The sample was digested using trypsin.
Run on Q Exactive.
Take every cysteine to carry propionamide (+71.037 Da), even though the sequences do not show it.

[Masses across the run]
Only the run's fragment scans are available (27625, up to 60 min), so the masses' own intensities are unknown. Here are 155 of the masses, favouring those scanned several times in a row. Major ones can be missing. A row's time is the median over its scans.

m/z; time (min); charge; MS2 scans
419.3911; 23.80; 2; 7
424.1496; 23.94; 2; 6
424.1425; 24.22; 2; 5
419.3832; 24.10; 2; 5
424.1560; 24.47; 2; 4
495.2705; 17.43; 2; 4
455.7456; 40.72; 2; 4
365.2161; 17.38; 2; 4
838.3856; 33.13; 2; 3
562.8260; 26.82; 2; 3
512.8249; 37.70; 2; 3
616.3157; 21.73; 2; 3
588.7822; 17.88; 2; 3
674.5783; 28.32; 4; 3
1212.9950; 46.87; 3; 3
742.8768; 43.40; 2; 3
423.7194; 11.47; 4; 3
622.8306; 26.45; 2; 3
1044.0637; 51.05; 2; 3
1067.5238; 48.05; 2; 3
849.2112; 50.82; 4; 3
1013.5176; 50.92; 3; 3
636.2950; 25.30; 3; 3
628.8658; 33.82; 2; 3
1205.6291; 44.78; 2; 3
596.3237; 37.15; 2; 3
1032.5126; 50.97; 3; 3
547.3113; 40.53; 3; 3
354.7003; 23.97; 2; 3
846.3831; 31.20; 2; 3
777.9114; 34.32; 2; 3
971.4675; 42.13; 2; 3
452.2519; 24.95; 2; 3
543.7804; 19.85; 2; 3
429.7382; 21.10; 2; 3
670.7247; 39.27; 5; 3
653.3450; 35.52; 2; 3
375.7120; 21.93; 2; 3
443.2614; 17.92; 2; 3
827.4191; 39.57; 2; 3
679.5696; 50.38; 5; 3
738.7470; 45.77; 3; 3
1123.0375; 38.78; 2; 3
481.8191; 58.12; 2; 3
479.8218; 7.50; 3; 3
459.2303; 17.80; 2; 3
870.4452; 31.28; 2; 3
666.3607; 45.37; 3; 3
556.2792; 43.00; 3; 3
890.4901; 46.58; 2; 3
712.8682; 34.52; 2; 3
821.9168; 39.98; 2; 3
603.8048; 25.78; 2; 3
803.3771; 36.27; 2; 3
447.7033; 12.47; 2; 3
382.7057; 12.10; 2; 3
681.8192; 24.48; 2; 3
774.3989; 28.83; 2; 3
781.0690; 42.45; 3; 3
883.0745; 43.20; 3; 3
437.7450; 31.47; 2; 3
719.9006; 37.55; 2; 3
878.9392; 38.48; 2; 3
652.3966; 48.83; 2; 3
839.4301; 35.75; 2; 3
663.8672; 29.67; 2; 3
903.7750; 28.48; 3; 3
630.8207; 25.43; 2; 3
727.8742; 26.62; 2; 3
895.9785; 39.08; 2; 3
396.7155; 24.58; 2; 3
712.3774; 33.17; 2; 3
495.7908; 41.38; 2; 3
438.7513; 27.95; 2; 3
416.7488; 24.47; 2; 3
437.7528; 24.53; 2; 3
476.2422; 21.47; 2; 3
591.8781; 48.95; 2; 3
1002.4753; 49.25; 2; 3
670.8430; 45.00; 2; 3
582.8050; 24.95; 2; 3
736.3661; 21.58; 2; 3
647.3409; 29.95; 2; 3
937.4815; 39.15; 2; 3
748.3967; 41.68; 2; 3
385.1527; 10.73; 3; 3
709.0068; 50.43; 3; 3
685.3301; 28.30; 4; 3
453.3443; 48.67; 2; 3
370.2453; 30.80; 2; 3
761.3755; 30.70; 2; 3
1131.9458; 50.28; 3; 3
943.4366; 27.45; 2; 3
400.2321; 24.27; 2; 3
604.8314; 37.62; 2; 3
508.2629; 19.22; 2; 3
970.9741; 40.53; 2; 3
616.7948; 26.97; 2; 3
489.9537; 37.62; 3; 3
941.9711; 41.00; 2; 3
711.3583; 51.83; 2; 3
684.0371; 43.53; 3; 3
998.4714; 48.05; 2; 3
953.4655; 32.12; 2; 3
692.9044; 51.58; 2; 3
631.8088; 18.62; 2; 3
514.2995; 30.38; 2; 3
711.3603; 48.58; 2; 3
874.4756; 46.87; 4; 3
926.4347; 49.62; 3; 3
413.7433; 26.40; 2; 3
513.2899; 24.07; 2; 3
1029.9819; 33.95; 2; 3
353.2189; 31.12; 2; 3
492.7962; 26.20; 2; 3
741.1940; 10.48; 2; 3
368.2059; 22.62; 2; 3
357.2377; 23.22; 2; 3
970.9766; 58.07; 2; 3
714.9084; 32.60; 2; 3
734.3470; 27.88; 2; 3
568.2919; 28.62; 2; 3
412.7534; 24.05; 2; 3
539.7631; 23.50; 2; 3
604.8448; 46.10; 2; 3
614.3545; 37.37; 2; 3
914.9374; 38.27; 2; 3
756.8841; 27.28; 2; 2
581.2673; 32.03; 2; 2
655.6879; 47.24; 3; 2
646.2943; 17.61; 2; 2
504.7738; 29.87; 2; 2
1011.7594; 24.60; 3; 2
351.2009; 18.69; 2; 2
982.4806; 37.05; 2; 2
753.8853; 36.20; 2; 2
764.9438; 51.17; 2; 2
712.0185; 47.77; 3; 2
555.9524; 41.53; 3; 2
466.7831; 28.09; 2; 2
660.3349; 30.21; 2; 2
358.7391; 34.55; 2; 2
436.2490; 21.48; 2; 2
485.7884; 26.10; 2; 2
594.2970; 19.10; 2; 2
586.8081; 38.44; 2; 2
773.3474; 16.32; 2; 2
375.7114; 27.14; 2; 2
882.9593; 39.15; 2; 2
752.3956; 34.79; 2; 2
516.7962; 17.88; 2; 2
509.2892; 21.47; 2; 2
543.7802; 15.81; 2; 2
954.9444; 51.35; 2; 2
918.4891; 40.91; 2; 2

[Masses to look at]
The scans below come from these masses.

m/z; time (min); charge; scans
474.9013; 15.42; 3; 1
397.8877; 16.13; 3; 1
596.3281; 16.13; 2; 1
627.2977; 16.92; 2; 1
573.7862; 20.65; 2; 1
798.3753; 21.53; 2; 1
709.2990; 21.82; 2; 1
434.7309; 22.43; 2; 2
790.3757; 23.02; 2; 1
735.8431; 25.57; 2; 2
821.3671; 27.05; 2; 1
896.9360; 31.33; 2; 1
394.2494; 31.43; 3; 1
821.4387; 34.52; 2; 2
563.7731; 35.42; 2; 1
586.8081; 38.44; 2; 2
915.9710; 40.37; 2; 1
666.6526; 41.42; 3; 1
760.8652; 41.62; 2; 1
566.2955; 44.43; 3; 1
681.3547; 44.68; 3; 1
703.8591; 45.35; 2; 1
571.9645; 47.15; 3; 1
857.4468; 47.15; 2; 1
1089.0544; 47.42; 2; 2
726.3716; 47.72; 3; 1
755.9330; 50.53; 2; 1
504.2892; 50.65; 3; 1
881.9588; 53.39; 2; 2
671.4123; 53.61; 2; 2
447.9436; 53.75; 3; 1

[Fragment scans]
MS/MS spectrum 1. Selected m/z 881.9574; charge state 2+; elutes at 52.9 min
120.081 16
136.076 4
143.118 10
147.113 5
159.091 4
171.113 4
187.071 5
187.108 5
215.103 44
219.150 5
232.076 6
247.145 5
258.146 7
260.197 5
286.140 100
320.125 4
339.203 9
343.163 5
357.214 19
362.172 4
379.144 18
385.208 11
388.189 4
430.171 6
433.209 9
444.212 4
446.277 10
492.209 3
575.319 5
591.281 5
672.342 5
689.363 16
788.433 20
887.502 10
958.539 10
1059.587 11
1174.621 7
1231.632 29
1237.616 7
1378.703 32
Annotation: y1 +K (147.113), y2 +L (260.197), y3 +W (446.277), y4 +E (575.319), y5 +N (689.363), y6 +V (788.433), y7 +V (887.502), y8 +A (958.539), y9 +T (1059.587), y10 +D (1174.621), y11 +G (1231.632), y12 +F (1378.703), b2 +VD (215.103), b3 +A (286.140), b4 +V (385.208), y5-NH3 (672.342), a2 (187.108), a3 (258.146), a4 (357.214), int. AV-CO (143.118), int. AV (171.113), int. DA (187.071), int. VF-CO (219.150), int. VF (247.145), int. FGD (320.125), int. VNE (343.163), int. NEW (430.171), int. DAVF (433.209), immonium F (120.081), immonium W (159.091)
Hits:
1) VDAVFGDTAVVNEWLK [firm]

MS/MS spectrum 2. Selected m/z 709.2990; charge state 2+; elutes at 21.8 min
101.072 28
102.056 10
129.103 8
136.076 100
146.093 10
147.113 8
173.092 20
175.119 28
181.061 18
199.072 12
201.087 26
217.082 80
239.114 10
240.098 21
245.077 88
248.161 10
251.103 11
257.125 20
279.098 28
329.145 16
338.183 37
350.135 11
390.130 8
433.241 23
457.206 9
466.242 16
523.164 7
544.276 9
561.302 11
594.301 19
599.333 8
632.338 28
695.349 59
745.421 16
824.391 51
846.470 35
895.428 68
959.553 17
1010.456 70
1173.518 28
Annotation: y1 +R (175.119), y2 +Y (338.183), y3 +Q (466.242), y4 +Q (594.301), y5 +T (695.349), y6 +E (824.391), y7 +A (895.428), y8 +D (1010.456), y9 +Y (1173.518), b2 +DE (245.077), b4 +YD (523.164), b3-H2O (390.130), a2 (217.082), int. AE-CO (173.092), int. AE (201.087), int. YD-CO (251.103), int. QQ (257.125), int. YD (279.098), int. YDA (350.135), immonium Q (101.072), immonium E (102.056), immonium Y (136.076)
Hits:
1) DEYDAETQQYR [firm]

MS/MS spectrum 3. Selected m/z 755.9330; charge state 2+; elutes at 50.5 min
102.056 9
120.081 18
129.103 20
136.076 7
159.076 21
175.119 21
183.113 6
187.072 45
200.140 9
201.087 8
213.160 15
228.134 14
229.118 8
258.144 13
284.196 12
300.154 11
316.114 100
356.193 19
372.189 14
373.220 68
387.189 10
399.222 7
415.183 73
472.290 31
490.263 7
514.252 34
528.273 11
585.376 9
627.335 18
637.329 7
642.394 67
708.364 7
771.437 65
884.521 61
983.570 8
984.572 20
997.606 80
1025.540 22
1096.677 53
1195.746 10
Annotation: y1 +R (175.119), y3 +PT (373.220), y4 +V (472.290), y5 +L (585.376), y6 +G (642.394), y7 +E (771.437), y8 +I (884.521), y9 +L (997.606), y10 +V (1096.677), y11 +V (1195.746), b2 +DA (187.072), b3 +E (316.114), b4 +V (415.183), b5 +V (514.252), b6 +L (627.335), y3-NH3 (356.193), a2 (159.076), a4 (387.189), int. AE (201.087), int. VL (213.160), int. EV (229.118), int. AEV (300.154), int. AEVV (399.222), immonium E (102.056)
Hits:
1) DAEVVLIEGLVPTR [good]
Probable second peptide in the scan: SGLNIGFLAFNTQK, 2+, precursor 755.41. Ions: b3 (258.144), b4 (372.189), y4 (490.263), y5 (637.329), y6 (708.364), y9 (1025.540)

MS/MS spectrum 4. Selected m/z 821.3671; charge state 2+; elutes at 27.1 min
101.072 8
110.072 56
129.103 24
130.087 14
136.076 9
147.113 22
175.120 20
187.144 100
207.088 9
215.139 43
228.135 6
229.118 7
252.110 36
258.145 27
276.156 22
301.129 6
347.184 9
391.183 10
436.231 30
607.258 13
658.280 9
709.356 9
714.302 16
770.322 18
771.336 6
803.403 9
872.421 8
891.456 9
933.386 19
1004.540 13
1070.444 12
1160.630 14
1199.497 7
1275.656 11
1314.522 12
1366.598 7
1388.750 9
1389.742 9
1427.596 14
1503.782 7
Annotation: y1 +K (147.113), y2 +E (276.156), y3 +D (391.183), y5 +SE (607.258), y6 +Y (770.322), y7 +Y (933.386), y8 +H (1070.444), y9 +E (1199.497), y10 +D (1314.522), y11 +L (1427.596), y11^2 (714.302), b2 +TI (215.139), b6 (709.356), b7 +Y (872.421), y1-H2O (129.103), y1-NH3 (130.087), y2-H2O (258.145), a2 (187.144), int. LD (229.118), int. HY (301.129), immonium H (110.072), immonium Y (136.076)
Hits:
1) TILDEHYYSEDEK [firm]
Probable second peptide in the scan: HNIDGVIATNTTLDR, 2+, precursor 820.43. Ions: y1 (175.120), b2 (252.110), y8 (891.456), y9 (1004.540), y11 (1160.630), y12 (1275.656), y13 (1388.750)

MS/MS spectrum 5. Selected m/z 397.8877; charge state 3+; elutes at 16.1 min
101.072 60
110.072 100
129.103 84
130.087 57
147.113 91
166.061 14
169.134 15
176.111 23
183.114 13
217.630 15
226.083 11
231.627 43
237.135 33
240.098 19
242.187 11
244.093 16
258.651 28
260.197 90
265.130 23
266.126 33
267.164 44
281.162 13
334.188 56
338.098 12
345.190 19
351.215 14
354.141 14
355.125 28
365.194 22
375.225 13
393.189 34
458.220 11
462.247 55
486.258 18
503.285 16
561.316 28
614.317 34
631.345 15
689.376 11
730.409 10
Annotation: y1 +K (147.113), y2 +L (260.197), y3 +D (375.225), y4 +Q (503.285), y5 +Q (631.345), y6 +V (730.409), b3 +PVH (334.188), b4 +Q (462.247), b4^2 (231.627), b5 +V (561.316), b5^2 (281.162), b6 +Q (689.376), b6^2 (345.190), y1-H2O (129.103), y1-NH3 (130.087), y2-H2O (242.187), y4-NH3 (486.258), y5-NH3 (614.317), b8-NH3^2 (458.220), a2 (169.134), int. VH (237.135), int. QD (244.093), int. HQ (266.126), int. VHQ (365.194), immonium Q (101.072), immonium H (110.072)
Hits:
1) PVHQVQQDLK [firm]

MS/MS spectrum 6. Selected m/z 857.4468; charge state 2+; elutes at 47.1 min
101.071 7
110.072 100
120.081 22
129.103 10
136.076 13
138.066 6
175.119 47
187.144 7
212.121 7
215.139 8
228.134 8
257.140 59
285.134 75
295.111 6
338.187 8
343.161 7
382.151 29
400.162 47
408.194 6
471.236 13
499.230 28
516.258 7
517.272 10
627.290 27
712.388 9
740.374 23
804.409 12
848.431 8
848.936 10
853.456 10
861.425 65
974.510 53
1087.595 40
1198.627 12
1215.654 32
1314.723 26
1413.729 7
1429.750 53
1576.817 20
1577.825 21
Annotation: y1 +R (175.119), y4 +LND (517.272), y7 +GMV (804.409), y8 +G (861.425), y9 +L (974.510), y10 +L (1087.595), y11 +Q (1215.654), y12 +V (1314.723), y13 +D (1429.750), y14 +F (1576.817), b2 +HF (285.134), b3 +D (400.162), b4 +V (499.230), b5 +Q (627.290), b6 +L (740.374), b7 +L (853.456), y11-NH3 (1198.627), b3-H2O (382.151), a2 (257.140), a4 (471.236), prec-H2O^2 (848.431), prec-NH3^2 (848.936), int. VQ (228.134), int. DVQ (343.161), immonium Q (101.071), immonium H (110.072), immonium F (120.081), y14 isotope (1577.825)
Hits:
1) HFDVQLLGGMVLNDR [firm]

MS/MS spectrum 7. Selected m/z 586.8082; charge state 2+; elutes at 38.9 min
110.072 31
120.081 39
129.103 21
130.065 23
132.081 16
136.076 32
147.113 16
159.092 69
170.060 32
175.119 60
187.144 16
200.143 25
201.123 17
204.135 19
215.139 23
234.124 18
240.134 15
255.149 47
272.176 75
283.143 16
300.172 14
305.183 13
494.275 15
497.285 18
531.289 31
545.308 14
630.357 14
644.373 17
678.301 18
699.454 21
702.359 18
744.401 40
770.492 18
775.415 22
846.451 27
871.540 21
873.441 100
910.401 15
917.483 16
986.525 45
Annotation: y1 +R (175.119), y4 +LNE (531.289), y5 +V (630.357), y6 +N (744.401), y7 +E (873.441), y8 +L (986.525), b2 +WL (300.172), a2 (272.176), immonium W (159.092)
Hits:
1) WLENVLNER [firm]

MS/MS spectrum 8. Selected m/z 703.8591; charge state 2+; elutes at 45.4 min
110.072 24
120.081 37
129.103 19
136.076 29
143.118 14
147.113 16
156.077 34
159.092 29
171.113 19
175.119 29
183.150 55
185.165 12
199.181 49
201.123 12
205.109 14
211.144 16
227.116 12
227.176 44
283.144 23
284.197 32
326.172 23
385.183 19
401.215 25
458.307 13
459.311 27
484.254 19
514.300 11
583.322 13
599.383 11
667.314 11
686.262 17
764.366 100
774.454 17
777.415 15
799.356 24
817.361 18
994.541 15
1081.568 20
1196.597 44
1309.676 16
Annotation: y1 +K (147.113), y5 (667.314), y6 +P (764.366), b2 +GL (171.113), b3 +I (284.197), y1-H2O (129.103), a2 (143.118), immonium Y (136.076)
Hits:
1) GLILMDPPYEMK [good]

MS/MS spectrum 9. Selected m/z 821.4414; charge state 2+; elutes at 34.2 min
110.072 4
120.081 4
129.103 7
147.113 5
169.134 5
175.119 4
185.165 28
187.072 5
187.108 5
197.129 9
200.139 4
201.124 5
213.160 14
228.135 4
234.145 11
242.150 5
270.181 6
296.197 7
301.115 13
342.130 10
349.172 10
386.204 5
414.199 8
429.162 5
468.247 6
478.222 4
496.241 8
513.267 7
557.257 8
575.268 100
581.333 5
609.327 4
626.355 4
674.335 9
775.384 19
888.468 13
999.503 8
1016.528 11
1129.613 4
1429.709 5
Annotation: y1 +K (147.113), y2 +S (234.145), y3 +D (349.172), y5 +PE (575.268), y6 +V (674.335), y7 +T (775.384), y8 +I (888.468), y9 +Q (1016.528), y10 +I (1129.613), y13 +GEN (1429.709), b2 +LV (213.160), b3 +G (270.181), b5 +EN (513.267), b6 +I (626.355), y1-H2O (129.103), y5-H2O (557.257), y9-NH3 (999.503), b5-NH3 (496.241), b6-NH3 (609.327), a2 (185.165), int. VP-CO (169.134), int. GE (187.072), int. VP (197.129), int. NI-CO (200.139), int. TV (201.124), int. NI (228.135), int. IQ (242.150), int. GEN (301.115), int. PED (342.130), int. GENI (414.199), int. PEDS (429.162)
Hits:
1) LVGENIQITVPEDSK [firm]

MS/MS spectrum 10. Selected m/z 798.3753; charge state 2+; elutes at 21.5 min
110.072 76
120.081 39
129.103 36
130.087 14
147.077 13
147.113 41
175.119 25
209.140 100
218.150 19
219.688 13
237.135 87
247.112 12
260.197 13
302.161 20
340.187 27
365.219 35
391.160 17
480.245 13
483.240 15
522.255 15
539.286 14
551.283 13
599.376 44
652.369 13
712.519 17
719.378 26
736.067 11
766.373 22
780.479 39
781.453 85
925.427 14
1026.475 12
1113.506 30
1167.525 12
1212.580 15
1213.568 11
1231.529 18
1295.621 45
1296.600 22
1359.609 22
Annotation: y1 +K (147.113), y2 +A (218.150), y3 +F (365.219), y4 +D (480.245), y5 +A (551.283), y9 (925.427), y10 +T (1026.475), y11 +S (1113.506), y12 +V (1212.580), y13 +M(+15.99) (1359.609), b2 +HV (237.135), b4 +M(+15.99)V (483.240), b12 (1231.529), y1-H2O (129.103), y1-NH3 (130.087), y13-CH4SO (1295.621), b12-CH4SO (1167.525), a2 (209.140), prec-CH4SO^2 (766.373), int. VM(+15.99) (247.112), immonium H (110.072), immonium F (120.081)
Hits:
1) HVM(+15.99)VSTGTSEADFAK [firm]

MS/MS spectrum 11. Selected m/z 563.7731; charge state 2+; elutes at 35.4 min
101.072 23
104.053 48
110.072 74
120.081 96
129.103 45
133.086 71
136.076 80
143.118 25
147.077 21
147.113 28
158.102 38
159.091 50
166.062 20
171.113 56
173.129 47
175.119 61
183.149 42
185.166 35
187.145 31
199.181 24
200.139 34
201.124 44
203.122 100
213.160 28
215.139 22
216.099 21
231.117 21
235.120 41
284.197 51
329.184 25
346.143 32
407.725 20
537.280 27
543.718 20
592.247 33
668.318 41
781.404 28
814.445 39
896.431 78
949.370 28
Annotation: y1 +R (175.119), y4 +AQY (537.280), y5 +M (668.318), y6 +L (781.404), y7 +D (896.431), b2 +MV (231.117), b3 +D (346.143), a2 (203.122), immonium Q (101.072), immonium M (104.053), immonium Y (136.076)
Hits:
1) MVDLMAQYR [firm]

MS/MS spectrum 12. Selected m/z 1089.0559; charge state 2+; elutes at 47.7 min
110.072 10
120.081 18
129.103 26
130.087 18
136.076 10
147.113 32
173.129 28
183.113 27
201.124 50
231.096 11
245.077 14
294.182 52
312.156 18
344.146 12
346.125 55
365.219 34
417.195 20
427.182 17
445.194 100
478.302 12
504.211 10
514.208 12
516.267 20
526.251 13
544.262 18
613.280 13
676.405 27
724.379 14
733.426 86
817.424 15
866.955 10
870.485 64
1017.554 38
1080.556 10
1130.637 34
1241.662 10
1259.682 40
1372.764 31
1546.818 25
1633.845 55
Annotation: y1 +K (147.113), y2 +F (294.182), y3 +A (365.219), y4 +L (478.302), y6 +PT (676.405), y7 +G (733.426), y8 +H (870.485), y9 +F (1017.554), y10 +L (1130.637), y11 +E (1259.682), y12 +L (1372.764), y13 +C (1546.818), y14 +S (1633.845), y14^2 (817.424), y15^2 +V (866.955), b2 +VT (201.124), b4 +ED (445.194), b5 +V (544.262), y1-H2O (129.103), y1-NH3 (130.087), y11-H2O (1241.662), b2-H2O (183.113), b3-H2O (312.156), b4-H2O (427.182), b5-H2O (526.251), b6-H2O (613.280), a2 (173.129), a4 (417.195), a5 (516.267), int. TE (231.096), int. ED (245.077), int. EDV (344.146), int. TED (346.125), int. SCLE (504.211), immonium H (110.072), immonium F (120.081)
Hits:
1) VTEDVSCLELFHGPTLAFK [firm]

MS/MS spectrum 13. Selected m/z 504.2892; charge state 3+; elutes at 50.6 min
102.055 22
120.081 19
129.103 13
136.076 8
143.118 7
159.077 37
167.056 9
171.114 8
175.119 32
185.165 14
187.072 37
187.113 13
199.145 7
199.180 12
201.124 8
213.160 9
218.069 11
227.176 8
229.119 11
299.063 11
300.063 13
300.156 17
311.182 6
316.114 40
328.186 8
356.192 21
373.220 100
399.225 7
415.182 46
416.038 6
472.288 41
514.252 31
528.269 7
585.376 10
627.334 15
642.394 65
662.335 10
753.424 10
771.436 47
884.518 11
The same neutral mass as scan 3, in a different charge state and at about the same time. Recurring here: that scan's b6, y1, y3, y4, y5, y6, y7 and y8.
Annotation: y1 +R (175.119), y3 +PT (373.220), y3^2 (187.113), y4 +V (472.288), y5 +L (585.376), y6 +G (642.394), y7 +E (771.436), y8 +I (884.518), b2 +DA (187.072), b3 +E (316.114), b4 +V (415.182), b5 +V (514.252), b6 +L (627.334), y3-NH3 (356.192), y7-H2O (753.424), a2 (159.077), int. GL-CO (143.118), int. GL (171.114), int. VL-CO (185.165), int. VV (199.145), int. LI-CO (199.180), int. EV-CO (201.124), int. VL (213.160), int. LI (227.176), int. EV (229.119), int. AEV (300.156), int. EVV (328.186), int. AEVV (399.225), immonium E (102.055)
Hits:
1) DAEVVLIEGLVPTR [firm]

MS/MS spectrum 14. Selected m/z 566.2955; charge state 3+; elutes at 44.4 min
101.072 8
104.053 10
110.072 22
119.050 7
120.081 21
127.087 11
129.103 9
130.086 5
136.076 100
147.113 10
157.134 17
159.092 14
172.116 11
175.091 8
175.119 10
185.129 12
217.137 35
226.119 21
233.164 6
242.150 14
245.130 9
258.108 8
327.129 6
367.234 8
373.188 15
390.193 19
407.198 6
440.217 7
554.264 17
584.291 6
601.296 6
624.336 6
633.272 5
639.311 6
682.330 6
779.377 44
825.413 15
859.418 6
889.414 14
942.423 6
Annotation: y1 +K (147.113), y3 +ME (407.198), y4 +F (554.264), y5 +Q (682.330), y6 +P (779.377), y6^2 (390.193), b2 +AL (185.129), y1-H2O (129.103), y1-NH3 (130.086), b6-H2O (624.336), a2 (157.134), int. PQ (226.119), int. IQ (242.150), int. QE (258.108), int. PQF (373.188), int. PQFME (633.272), immonium Q (101.072), immonium M (104.053), immonium F (120.081), immonium Y (136.076)
Hits:
1) ALIQESIYPQFMEK [firm]

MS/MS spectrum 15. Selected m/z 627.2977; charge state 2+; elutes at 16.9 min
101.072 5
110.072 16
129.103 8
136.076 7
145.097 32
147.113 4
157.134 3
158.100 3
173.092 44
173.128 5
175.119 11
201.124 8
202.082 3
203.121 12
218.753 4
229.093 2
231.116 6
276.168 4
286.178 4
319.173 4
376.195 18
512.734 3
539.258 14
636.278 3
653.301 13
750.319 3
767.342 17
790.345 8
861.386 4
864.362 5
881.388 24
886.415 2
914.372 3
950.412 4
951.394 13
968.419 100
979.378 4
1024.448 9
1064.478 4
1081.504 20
Annotation: y1 +R (175.119), y3 +GS (319.173), y4 +G (376.195), y5 +Y (539.258), y6 +N (653.301), y7 +N (767.342), y8 +N (881.388), y9 +S (968.419), y10 +I (1081.504), b2 +TA (173.092), b3 +I (286.178), y6-NH3 (636.278), y7-NH3 (750.319), y8-NH3 (864.362), y9-H2O (950.412), y9-NH3 (951.394), y10-NH3 (1064.478), a2 (145.097), int. IS-CO (173.128), int. IS (201.124), int. SN (202.082), int. NN (229.093), immonium Y (136.076)
Hits:
1) TAISNNNYGGSR [firm]

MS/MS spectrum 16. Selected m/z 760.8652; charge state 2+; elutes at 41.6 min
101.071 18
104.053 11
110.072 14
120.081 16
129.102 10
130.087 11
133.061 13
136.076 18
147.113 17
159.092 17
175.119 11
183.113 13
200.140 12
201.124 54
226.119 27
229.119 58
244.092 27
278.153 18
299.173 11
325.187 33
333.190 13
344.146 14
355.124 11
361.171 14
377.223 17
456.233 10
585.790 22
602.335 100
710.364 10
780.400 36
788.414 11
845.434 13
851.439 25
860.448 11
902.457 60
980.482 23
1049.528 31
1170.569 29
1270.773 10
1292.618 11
Annotation: y1 +K (147.113), y2 +M (278.153), y3 +V (377.223), y5 +PQ (602.335), y6 +W (788.414), y7 +G (845.434), y8 +G (902.457), y9 +F (1049.528), y11 +DQ (1292.618), b2 +VE (229.119), b3 +D (344.146), y1-H2O (129.102), y1-NH3 (130.087), a2 (201.124), int. PQ (226.119), int. DQ (244.092), int. PQV (325.187), immonium Q (101.071), immonium M (104.053), immonium F (120.081), immonium W (159.092)
Hits:
1) VEDQFGGWPQVMK [firm]

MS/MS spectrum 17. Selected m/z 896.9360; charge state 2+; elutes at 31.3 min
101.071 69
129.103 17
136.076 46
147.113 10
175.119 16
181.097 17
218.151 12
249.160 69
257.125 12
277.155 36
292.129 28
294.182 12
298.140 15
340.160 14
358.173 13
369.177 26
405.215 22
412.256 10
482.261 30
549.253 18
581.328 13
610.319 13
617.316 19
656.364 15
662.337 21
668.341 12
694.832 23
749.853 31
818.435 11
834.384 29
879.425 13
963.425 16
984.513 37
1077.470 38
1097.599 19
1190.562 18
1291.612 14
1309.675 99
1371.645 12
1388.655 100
Annotation: y1 +K (147.113), y2 +A (218.151), y5 +SDE (549.253), y6 +L (662.337), y8 +GD (834.384), y9 +E (963.425), y10 +N (1077.470), y11 +L (1190.562), y12 +T (1291.612), y13 +P (1388.655), y13^2 (694.832), b2 +IY (277.155), b3 +Q (405.215), y1-H2O (129.103), y14-H2O^2 (749.853), a2 (249.160), int. YQ (292.129), immonium Q (101.071), immonium Y (136.076)
Hits:
1) IYQPTLNEGDLSDEAK [firm]

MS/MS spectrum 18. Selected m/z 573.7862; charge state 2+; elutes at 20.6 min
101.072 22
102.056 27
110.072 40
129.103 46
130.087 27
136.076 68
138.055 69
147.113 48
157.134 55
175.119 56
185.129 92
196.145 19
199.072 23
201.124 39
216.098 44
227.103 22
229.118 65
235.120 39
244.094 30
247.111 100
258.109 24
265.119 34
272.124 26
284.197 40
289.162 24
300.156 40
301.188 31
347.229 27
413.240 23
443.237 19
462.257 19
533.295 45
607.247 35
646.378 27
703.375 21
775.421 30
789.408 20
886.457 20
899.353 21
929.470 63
Annotation: y1 +K (147.113), y3 +TV (347.229), y4 +D (462.257), y5 +A (533.295), y6 +I (646.378), y7 +E (775.421), b2 +NE (244.094), y1-H2O (129.103), y1-NH3 (130.087), y8-NH3 (886.457), y8-H2O^2 (443.237), a2 (216.098), int. IAD (300.156), immonium Q (101.072), immonium E (102.056)
Hits:
1) NEQEIADTVK [firm]

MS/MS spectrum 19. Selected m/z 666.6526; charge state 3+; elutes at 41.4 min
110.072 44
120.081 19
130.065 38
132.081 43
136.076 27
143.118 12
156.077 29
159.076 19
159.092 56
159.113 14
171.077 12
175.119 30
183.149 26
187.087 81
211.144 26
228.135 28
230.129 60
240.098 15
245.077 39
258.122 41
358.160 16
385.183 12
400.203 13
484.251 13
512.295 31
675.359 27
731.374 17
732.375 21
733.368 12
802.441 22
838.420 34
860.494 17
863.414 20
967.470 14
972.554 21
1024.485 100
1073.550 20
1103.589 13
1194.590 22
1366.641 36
Annotation: y1 +R (175.119), y4 +SHL (512.295), y5 +Y (675.359), y6 +Y (838.420), y7 +E (967.470), y8 +G (1024.485), y10 +GI (1194.590), y12 +GD (1366.641), b2 +AW (258.122), a2 (230.129), int. GIG (228.135), immonium H (110.072), immonium Y (136.076), immonium W (159.092)
Hits:
1) AWSTSVGDGIGEYYSHLR [firm]

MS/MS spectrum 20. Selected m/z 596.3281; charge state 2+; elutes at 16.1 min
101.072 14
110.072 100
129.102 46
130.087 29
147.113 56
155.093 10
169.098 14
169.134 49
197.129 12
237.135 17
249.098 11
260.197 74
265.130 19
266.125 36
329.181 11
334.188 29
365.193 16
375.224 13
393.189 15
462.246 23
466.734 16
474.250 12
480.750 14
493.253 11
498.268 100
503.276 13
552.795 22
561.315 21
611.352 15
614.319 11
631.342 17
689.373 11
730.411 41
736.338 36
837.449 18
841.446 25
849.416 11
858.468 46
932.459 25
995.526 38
Same neutral mass as scan 5, in a different charge state and at about the same time. Shared peaks include that scan's b4, b5, b6, y1, y2, y3, y5 and y6.
Annotation: y1 +K (147.113), y2 +L (260.197), y3 +D (375.224), y5 +QQ (631.342), y6 +V (730.411), y7 +Q (858.468), y8 +H (995.526), y8^2 (498.268), b2 +PV (197.129), b3 +H (334.188), b4 +Q (462.246), b5 +V (561.315), b6 +Q (689.373), b8 +QD (932.459), b8^2 (466.734), y1-H2O (129.102), y1-NH3 (130.087), y5-NH3 (614.319), y7-NH3 (841.446), a2 (169.134), int. VH (237.135), int. HQ (266.125), int. VHQ (365.193), int. HQVQ (493.253), immonium Q (101.072), immonium H (110.072)
Hits:
1) PVHQVQQDLK [firm]

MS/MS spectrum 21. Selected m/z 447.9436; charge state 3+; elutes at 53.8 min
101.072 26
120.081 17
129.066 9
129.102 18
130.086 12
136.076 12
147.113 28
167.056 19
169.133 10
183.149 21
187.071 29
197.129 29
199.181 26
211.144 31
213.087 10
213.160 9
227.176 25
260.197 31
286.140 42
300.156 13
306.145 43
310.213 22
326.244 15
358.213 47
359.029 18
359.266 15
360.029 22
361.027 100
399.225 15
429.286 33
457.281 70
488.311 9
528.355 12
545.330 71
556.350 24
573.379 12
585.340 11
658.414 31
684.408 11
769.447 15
Annotation: y1 +K (147.113), y2 +I (260.197), y3 +V (359.266), y4 +E (488.311), y5 +G (545.330), y6 +I (658.414), b2 +VP (197.129), b3 +L (310.213), b4 +F (457.281), b5 +V (556.350), b6 +Q (684.408), y1-H2O (129.102), y1-NH3 (130.086), y7-NH3 (769.447), a2 (169.133), a4 (429.286), a5 (528.355), int. GEV (286.140), int. IGE (300.156), int. PLF (358.213), int. IGEV (399.225), int. PLFVQ (585.340), immonium Q (101.072), immonium F (120.081)
Hits:
1) VPLFVQIGEVIK [firm]

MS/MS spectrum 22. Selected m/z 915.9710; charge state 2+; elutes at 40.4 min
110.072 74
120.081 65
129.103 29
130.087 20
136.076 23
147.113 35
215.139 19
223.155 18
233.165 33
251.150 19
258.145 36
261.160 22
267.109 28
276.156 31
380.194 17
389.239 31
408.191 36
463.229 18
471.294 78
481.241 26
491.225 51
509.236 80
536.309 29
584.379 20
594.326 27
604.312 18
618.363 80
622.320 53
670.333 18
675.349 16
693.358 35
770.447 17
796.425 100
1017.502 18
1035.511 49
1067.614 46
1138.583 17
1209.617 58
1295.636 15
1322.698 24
Annotation: y1 +K (147.113), y2 +E (276.156), y3 +I (389.239), y4 +F (536.309), y6 +PY (796.425), y9 +LND (1138.583), y10 +A (1209.617), y11 +I (1322.698), b4 (509.236), b5 +I (622.320), b6 +A (693.358), b9 +LND (1035.511), b11 +PY (1295.636), y1-H2O (129.103), y1-NH3 (130.087), y2-H2O (258.145), b4-H2O (491.225), b5-H2O (604.312), b6-H2O (675.349), b9-H2O (1017.502), a2 (215.139), a4 (481.241), a5 (594.326), int. HI-CO (223.155), int. FI-CO (233.165), int. HI (251.150), int. FI (261.160), int. EH (267.109), int. LEH (380.194), int. PYF (408.191), immonium H (110.072), immonium F (120.081), immonium Y (136.076)
Hits:
1) ELEHIALNDPYFIEK [firm]

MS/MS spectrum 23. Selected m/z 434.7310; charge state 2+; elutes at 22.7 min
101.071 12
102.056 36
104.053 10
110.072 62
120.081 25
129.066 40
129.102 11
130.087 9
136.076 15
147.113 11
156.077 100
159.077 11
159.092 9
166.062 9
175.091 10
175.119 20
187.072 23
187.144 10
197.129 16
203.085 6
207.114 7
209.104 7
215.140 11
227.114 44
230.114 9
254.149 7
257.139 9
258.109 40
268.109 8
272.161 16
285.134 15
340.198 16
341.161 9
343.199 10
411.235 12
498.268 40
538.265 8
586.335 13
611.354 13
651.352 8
Annotation: y1 +R (175.119), y5 (611.354), b2 +EQ (258.109), a1 (102.056), a2 (230.114), immonium Q (101.071)
Hits:
1) EQPEPLR [speculative]

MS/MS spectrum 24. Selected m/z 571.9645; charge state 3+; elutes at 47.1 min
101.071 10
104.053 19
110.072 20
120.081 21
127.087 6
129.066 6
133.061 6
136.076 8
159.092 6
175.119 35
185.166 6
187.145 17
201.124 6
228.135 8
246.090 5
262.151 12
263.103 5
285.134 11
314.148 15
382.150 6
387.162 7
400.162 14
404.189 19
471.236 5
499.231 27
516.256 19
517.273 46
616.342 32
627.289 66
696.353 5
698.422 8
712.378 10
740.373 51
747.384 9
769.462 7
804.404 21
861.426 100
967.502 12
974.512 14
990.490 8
Same neutral mass as scan 6, in a different charge state and at about the same time. Recurring here: scan 6's b4, b5, b6, y1, y4, y7, y8 and y9.
Annotation: y1 +R (175.119), y3 +ND (404.189), y4 +L (517.273), y5 +V (616.342), y6 +M (747.384), y7 +G (804.404), y8 +G (861.426), y9 +L (974.512), b2 +HF (285.134), b3 +D (400.162), b4 +V (499.231), b5 +Q (627.289), b5^2 (314.148), b6 +L (740.373), b9 +LGG (967.502), y3-NH3 (387.162), b3-H2O (382.150), a4 (471.236), a6 (712.378), int. VQ (228.135), int. GGM (246.090), int. FD (263.103), immonium Q (101.071), immonium M (104.053), immonium H (110.072), immonium F (120.081)
Hits:
1) HFDVQLLGGMVLNDR [firm]

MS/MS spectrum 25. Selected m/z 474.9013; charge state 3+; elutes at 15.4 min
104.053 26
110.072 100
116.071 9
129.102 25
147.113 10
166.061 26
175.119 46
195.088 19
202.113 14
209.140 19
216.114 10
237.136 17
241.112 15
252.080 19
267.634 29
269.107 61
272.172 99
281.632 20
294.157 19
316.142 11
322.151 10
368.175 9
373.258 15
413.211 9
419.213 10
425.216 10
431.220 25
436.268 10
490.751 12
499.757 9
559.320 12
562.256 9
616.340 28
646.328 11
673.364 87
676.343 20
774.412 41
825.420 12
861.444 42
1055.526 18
Annotation: y1 +R (175.119), y3 +VV (373.258), y5 +GE (559.320), y6 +G (616.340), y7 +G (673.364), y8 +T (774.412), y9 +S (861.444), y10^2 +H (499.757), y11 +G (1055.526), y13^2 +HV (646.328), y13^3 (431.220), b2 +MH (269.107), b3 +V (368.175), b5 +GH (562.256), b5^2 (281.632), y10-H2O^2 (490.751), b6-H2O^2 (316.142), a2 (241.112), int. GH (195.088), int. HV-CO (209.140), int. HV (237.136), int. HVG (294.157), immonium M (104.053), immonium H (110.072)
Hits:
1) MHVGHSTGGGEVVR [firm]

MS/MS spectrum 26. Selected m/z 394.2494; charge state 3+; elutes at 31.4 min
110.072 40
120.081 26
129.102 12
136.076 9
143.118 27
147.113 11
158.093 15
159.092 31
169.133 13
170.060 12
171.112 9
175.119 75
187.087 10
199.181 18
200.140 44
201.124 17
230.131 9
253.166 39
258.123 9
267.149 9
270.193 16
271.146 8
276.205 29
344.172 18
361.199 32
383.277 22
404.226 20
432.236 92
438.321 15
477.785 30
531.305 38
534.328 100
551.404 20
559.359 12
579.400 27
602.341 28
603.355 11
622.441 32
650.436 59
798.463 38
Annotation: y1 +R (175.119), y2 +W (361.199), y3 +A (432.236), y4 +V (531.305), y5 +A (602.341), y7 +PV (798.463), y8^2 +R (477.785), y9^2 +L (534.328), b3 +ILR (383.277), b5 +PV (579.400), b6 +A (650.436), y1-NH3 (158.093), y2-NH3 (344.172), a2 (199.181), a5 (551.404), a6 (622.441), int. VA-CO (143.118), int. VA (171.112), int. AW-CO (230.131), int. AW (258.123), int. LR (270.193), immonium W (159.092)
Hits:
1) ILRPVAVAWR [firm]

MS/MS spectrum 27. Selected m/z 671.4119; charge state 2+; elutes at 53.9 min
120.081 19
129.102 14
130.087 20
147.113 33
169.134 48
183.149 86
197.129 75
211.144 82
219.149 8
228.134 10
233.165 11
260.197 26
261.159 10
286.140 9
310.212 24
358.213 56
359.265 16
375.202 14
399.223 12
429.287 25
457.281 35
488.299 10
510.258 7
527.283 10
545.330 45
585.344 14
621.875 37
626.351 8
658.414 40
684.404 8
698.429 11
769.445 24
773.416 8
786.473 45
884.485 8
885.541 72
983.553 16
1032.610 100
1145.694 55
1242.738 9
Same neutral mass as scan 21, at another charge and at about the same time. Recurring here: that scan's b3, b4, b6, y1, y2, y3, y5 and y6.
Annotation: y1 +K (147.113), y2 +I (260.197), y3 +V (359.265), y5 +GE (545.330), y6 +I (658.414), y7 +Q (786.473), y8 +V (885.541), y9 +F (1032.610), y10 +L (1145.694), y11 +P (1242.738), y11^2 (621.875), b2 +VP (197.129), b3 +L (310.212), b4 +F (457.281), b6 +VQ (684.404), b9 +IGE (983.553), y1-H2O (129.102), y1-NH3 (130.087), y7-NH3 (769.445), a2 (169.134), a4 (429.287), int. PL-CO (183.149), int. PL (211.144), int. VQ (228.134), int. LF-CO (233.165), int. LF (261.159), int. GEV (286.140), int. PLF (358.213), int. FVQ (375.202), int. IGEV (399.223), int. PLFVQ (585.344), int. PLFVQI (698.429), immonium F (120.081)
Hits:
1) VPLFVQIGEVIK [firm]

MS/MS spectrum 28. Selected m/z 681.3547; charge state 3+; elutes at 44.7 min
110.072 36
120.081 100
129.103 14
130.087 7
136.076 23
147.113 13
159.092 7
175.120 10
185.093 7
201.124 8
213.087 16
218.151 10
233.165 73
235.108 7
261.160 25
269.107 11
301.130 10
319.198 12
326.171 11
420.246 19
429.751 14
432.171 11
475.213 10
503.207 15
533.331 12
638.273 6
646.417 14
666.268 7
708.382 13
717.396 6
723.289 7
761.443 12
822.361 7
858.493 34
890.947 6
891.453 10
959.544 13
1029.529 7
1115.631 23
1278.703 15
Annotation: y1 +K (147.113), y2 +A (218.151), y3 +T (319.198), y4 +T (420.246), y5 +L (533.331), y6 +I (646.417), y7 +D (761.443), y8 +P (858.493), y8^2 (429.751), y9 +T (959.544), y11 +GV (1115.631), y12 +Y (1278.703), y13^2 +H (708.382), y16^2 +AYM (890.947), b2 +LF (261.160), y1-H2O (129.103), y1-NH3 (130.087), y2-NH3 (201.124), a2 (233.165), int. PD-CO (185.093), int. PD (213.087), int. AY (235.108), int. MH (269.107), int. HY (301.130), int. PDI (326.171), int. YMH (432.171), int. AYMH (503.207), immonium H (110.072), immonium F (120.081), immonium Y (136.076), y16^2 isotope (891.453)
Hits:
1) LFAYMHYGVTPDILTTAK via the M+1 peak [firm]

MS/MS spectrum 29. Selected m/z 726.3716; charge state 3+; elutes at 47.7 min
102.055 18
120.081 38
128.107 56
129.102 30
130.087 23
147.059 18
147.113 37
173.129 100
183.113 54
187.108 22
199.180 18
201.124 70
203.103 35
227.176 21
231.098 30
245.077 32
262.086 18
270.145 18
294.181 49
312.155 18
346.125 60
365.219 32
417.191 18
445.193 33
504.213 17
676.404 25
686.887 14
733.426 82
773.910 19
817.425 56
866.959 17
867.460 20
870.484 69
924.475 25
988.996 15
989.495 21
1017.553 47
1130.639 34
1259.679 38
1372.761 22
Same neutral mass as scan 12, at another charge and at about the same time. Shared peaks include that scan's y7, y8, y9, y10, y11, y12, y14^2 and y15^2.
Annotation: y1 +K (147.113), y2 +F (294.181), y3 +A (365.219), y3^2 (183.113), y6 +PTL (676.404), y7 +G (733.426), y8 +H (870.484), y9 +F (1017.553), y10 +L (1130.639), y11 +E (1259.679), y12 +L (1372.761), y12^2 (686.887), y13^2 +C (773.910), y14^2 +S (817.425), y15^2 +V (866.959), y16^2 +D (924.475), y17^2 +E (988.996), b2 +VT (201.124), b4 +ED (445.193), y1-H2O (129.102), y1-NH3 (130.087), b3-H2O (312.155), a2 (173.129), int. VS (187.108), int. TE-CO (203.103), int. TE (231.098), int. ED (245.077), int. SC (262.086), int. TED (346.125), int. SCLE (504.213), immonium E (102.055), immonium F (120.081), y15^2 isotope (867.460), y17^2 isotope (989.495)
Hits:
1) VTEDVSCLELFHGPTLAFK [firm]

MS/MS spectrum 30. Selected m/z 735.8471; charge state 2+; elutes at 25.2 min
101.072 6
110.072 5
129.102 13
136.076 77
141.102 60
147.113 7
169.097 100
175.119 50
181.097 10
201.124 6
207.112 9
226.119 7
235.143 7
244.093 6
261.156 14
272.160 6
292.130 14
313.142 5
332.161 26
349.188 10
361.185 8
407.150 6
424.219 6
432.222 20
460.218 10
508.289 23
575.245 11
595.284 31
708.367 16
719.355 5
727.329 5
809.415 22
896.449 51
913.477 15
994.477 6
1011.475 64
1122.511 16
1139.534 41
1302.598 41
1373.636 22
Annotation: y1 +R (175.119), y3 +AD (361.185), y4 +A (432.222), y5 +Y (595.284), y6 +I (708.367), y7 +T (809.415), y8 +S (896.449), y9 +D (1011.475), y10 +Q (1139.534), y11 +Y (1302.598), y12 +A (1373.636), b2 +PA (169.097), b3 +Y (332.161), b4 +Q (460.218), b5 +D (575.245), y10-NH3 (1122.511), a2 (141.102), prec-NH3^2 (727.329), int. QD (244.093), int. YQ (292.130), immonium Q (101.072), immonium Y (136.076)
Hits:
1) PAYQDSTIYAADR [firm]

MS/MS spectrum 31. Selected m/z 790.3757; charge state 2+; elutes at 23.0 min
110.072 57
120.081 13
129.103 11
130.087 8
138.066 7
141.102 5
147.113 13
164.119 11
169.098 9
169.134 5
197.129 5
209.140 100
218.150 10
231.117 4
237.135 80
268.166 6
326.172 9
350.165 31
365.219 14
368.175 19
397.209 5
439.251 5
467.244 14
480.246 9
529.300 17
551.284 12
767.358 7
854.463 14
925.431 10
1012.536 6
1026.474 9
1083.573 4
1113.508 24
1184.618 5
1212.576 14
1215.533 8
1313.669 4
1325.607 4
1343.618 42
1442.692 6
Relative to scan 10, the neutral mass is about 16.00 Da lighter. Shared peaks include that scan's y2, y3, y4, y5, y9, y10, y11 and y12. Shifted by that mass: scan 10's b4 to 467.244, b12 to 1215.533, y13 to 1343.618.
Annotation: y1 +K (147.113), y2 +A (218.150), y3 +F (365.219), y4 +D (480.246), y5 +A (551.284), y7 +SE (767.358), y9 +GT (925.431), y10 +T (1026.474), y11 +S (1113.508), y12 +V (1212.576), y13 +M (1343.618), y14 +V (1442.692), b2 +HV (237.135), b3 +M (368.175), b4 +V (467.244), b12 (1215.533), y1-H2O (129.103), y1-NH3 (130.087), y13-H2O (1325.607), b3-H2O (350.165), a2 (209.140), a4 (439.251), int. VM (231.117), immonium H (110.072), immonium F (120.081)
Hits:
1) HVMVSTGTSEADFAK [firm]

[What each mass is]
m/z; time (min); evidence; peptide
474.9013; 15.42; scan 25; MHVGHSTGGGEVVR
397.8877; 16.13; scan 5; PVHQVQQDLK
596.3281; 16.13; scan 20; PVHQVQQDLK
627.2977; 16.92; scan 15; TAISNNNYGGSR
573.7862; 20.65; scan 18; NEQEIADTVK
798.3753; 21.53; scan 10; HVM(+15.99)VSTGTSEADFAK
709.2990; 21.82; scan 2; DEYDAETQQYR
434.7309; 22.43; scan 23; EQPEPLR (only a guess)
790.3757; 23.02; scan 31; HVMVSTGTSEADFAK
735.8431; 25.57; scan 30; PAYQDSTIYAADR
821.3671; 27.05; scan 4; TILDEHYYSEDEK
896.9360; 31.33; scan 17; IYQPTLNEGDLSDEAK
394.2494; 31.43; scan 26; ILRPVAVAWR
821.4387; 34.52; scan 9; LVGENIQITVPEDSK
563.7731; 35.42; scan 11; MVDLMAQYR
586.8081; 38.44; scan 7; WLENVLNER
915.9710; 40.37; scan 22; ELEHIALNDPYFIEK
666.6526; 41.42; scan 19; AWSTSVGDGIGEYYSHLR
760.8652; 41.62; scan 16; VEDQFGGWPQVMK
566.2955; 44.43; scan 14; ALIQESIYPQFMEK
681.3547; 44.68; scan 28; LFAYMHYGVTPDILTTAK via the M+1 peak
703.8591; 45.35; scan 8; GLILMDPPYEMK
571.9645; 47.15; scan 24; HFDVQLLGGMVLNDR
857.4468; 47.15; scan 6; HFDVQLLGGMVLNDR
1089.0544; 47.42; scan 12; VTEDVSCLELFHGPTLAFK
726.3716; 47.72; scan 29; VTEDVSCLELFHGPTLAFK
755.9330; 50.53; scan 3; DAEVVLIEGLVPTR
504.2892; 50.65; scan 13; DAEVVLIEGLVPTR
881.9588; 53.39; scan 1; VDAVFGDTAVVNEWLK
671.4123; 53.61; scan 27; VPLFVQIGEVIK
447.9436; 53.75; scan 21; VPLFVQIGEVIK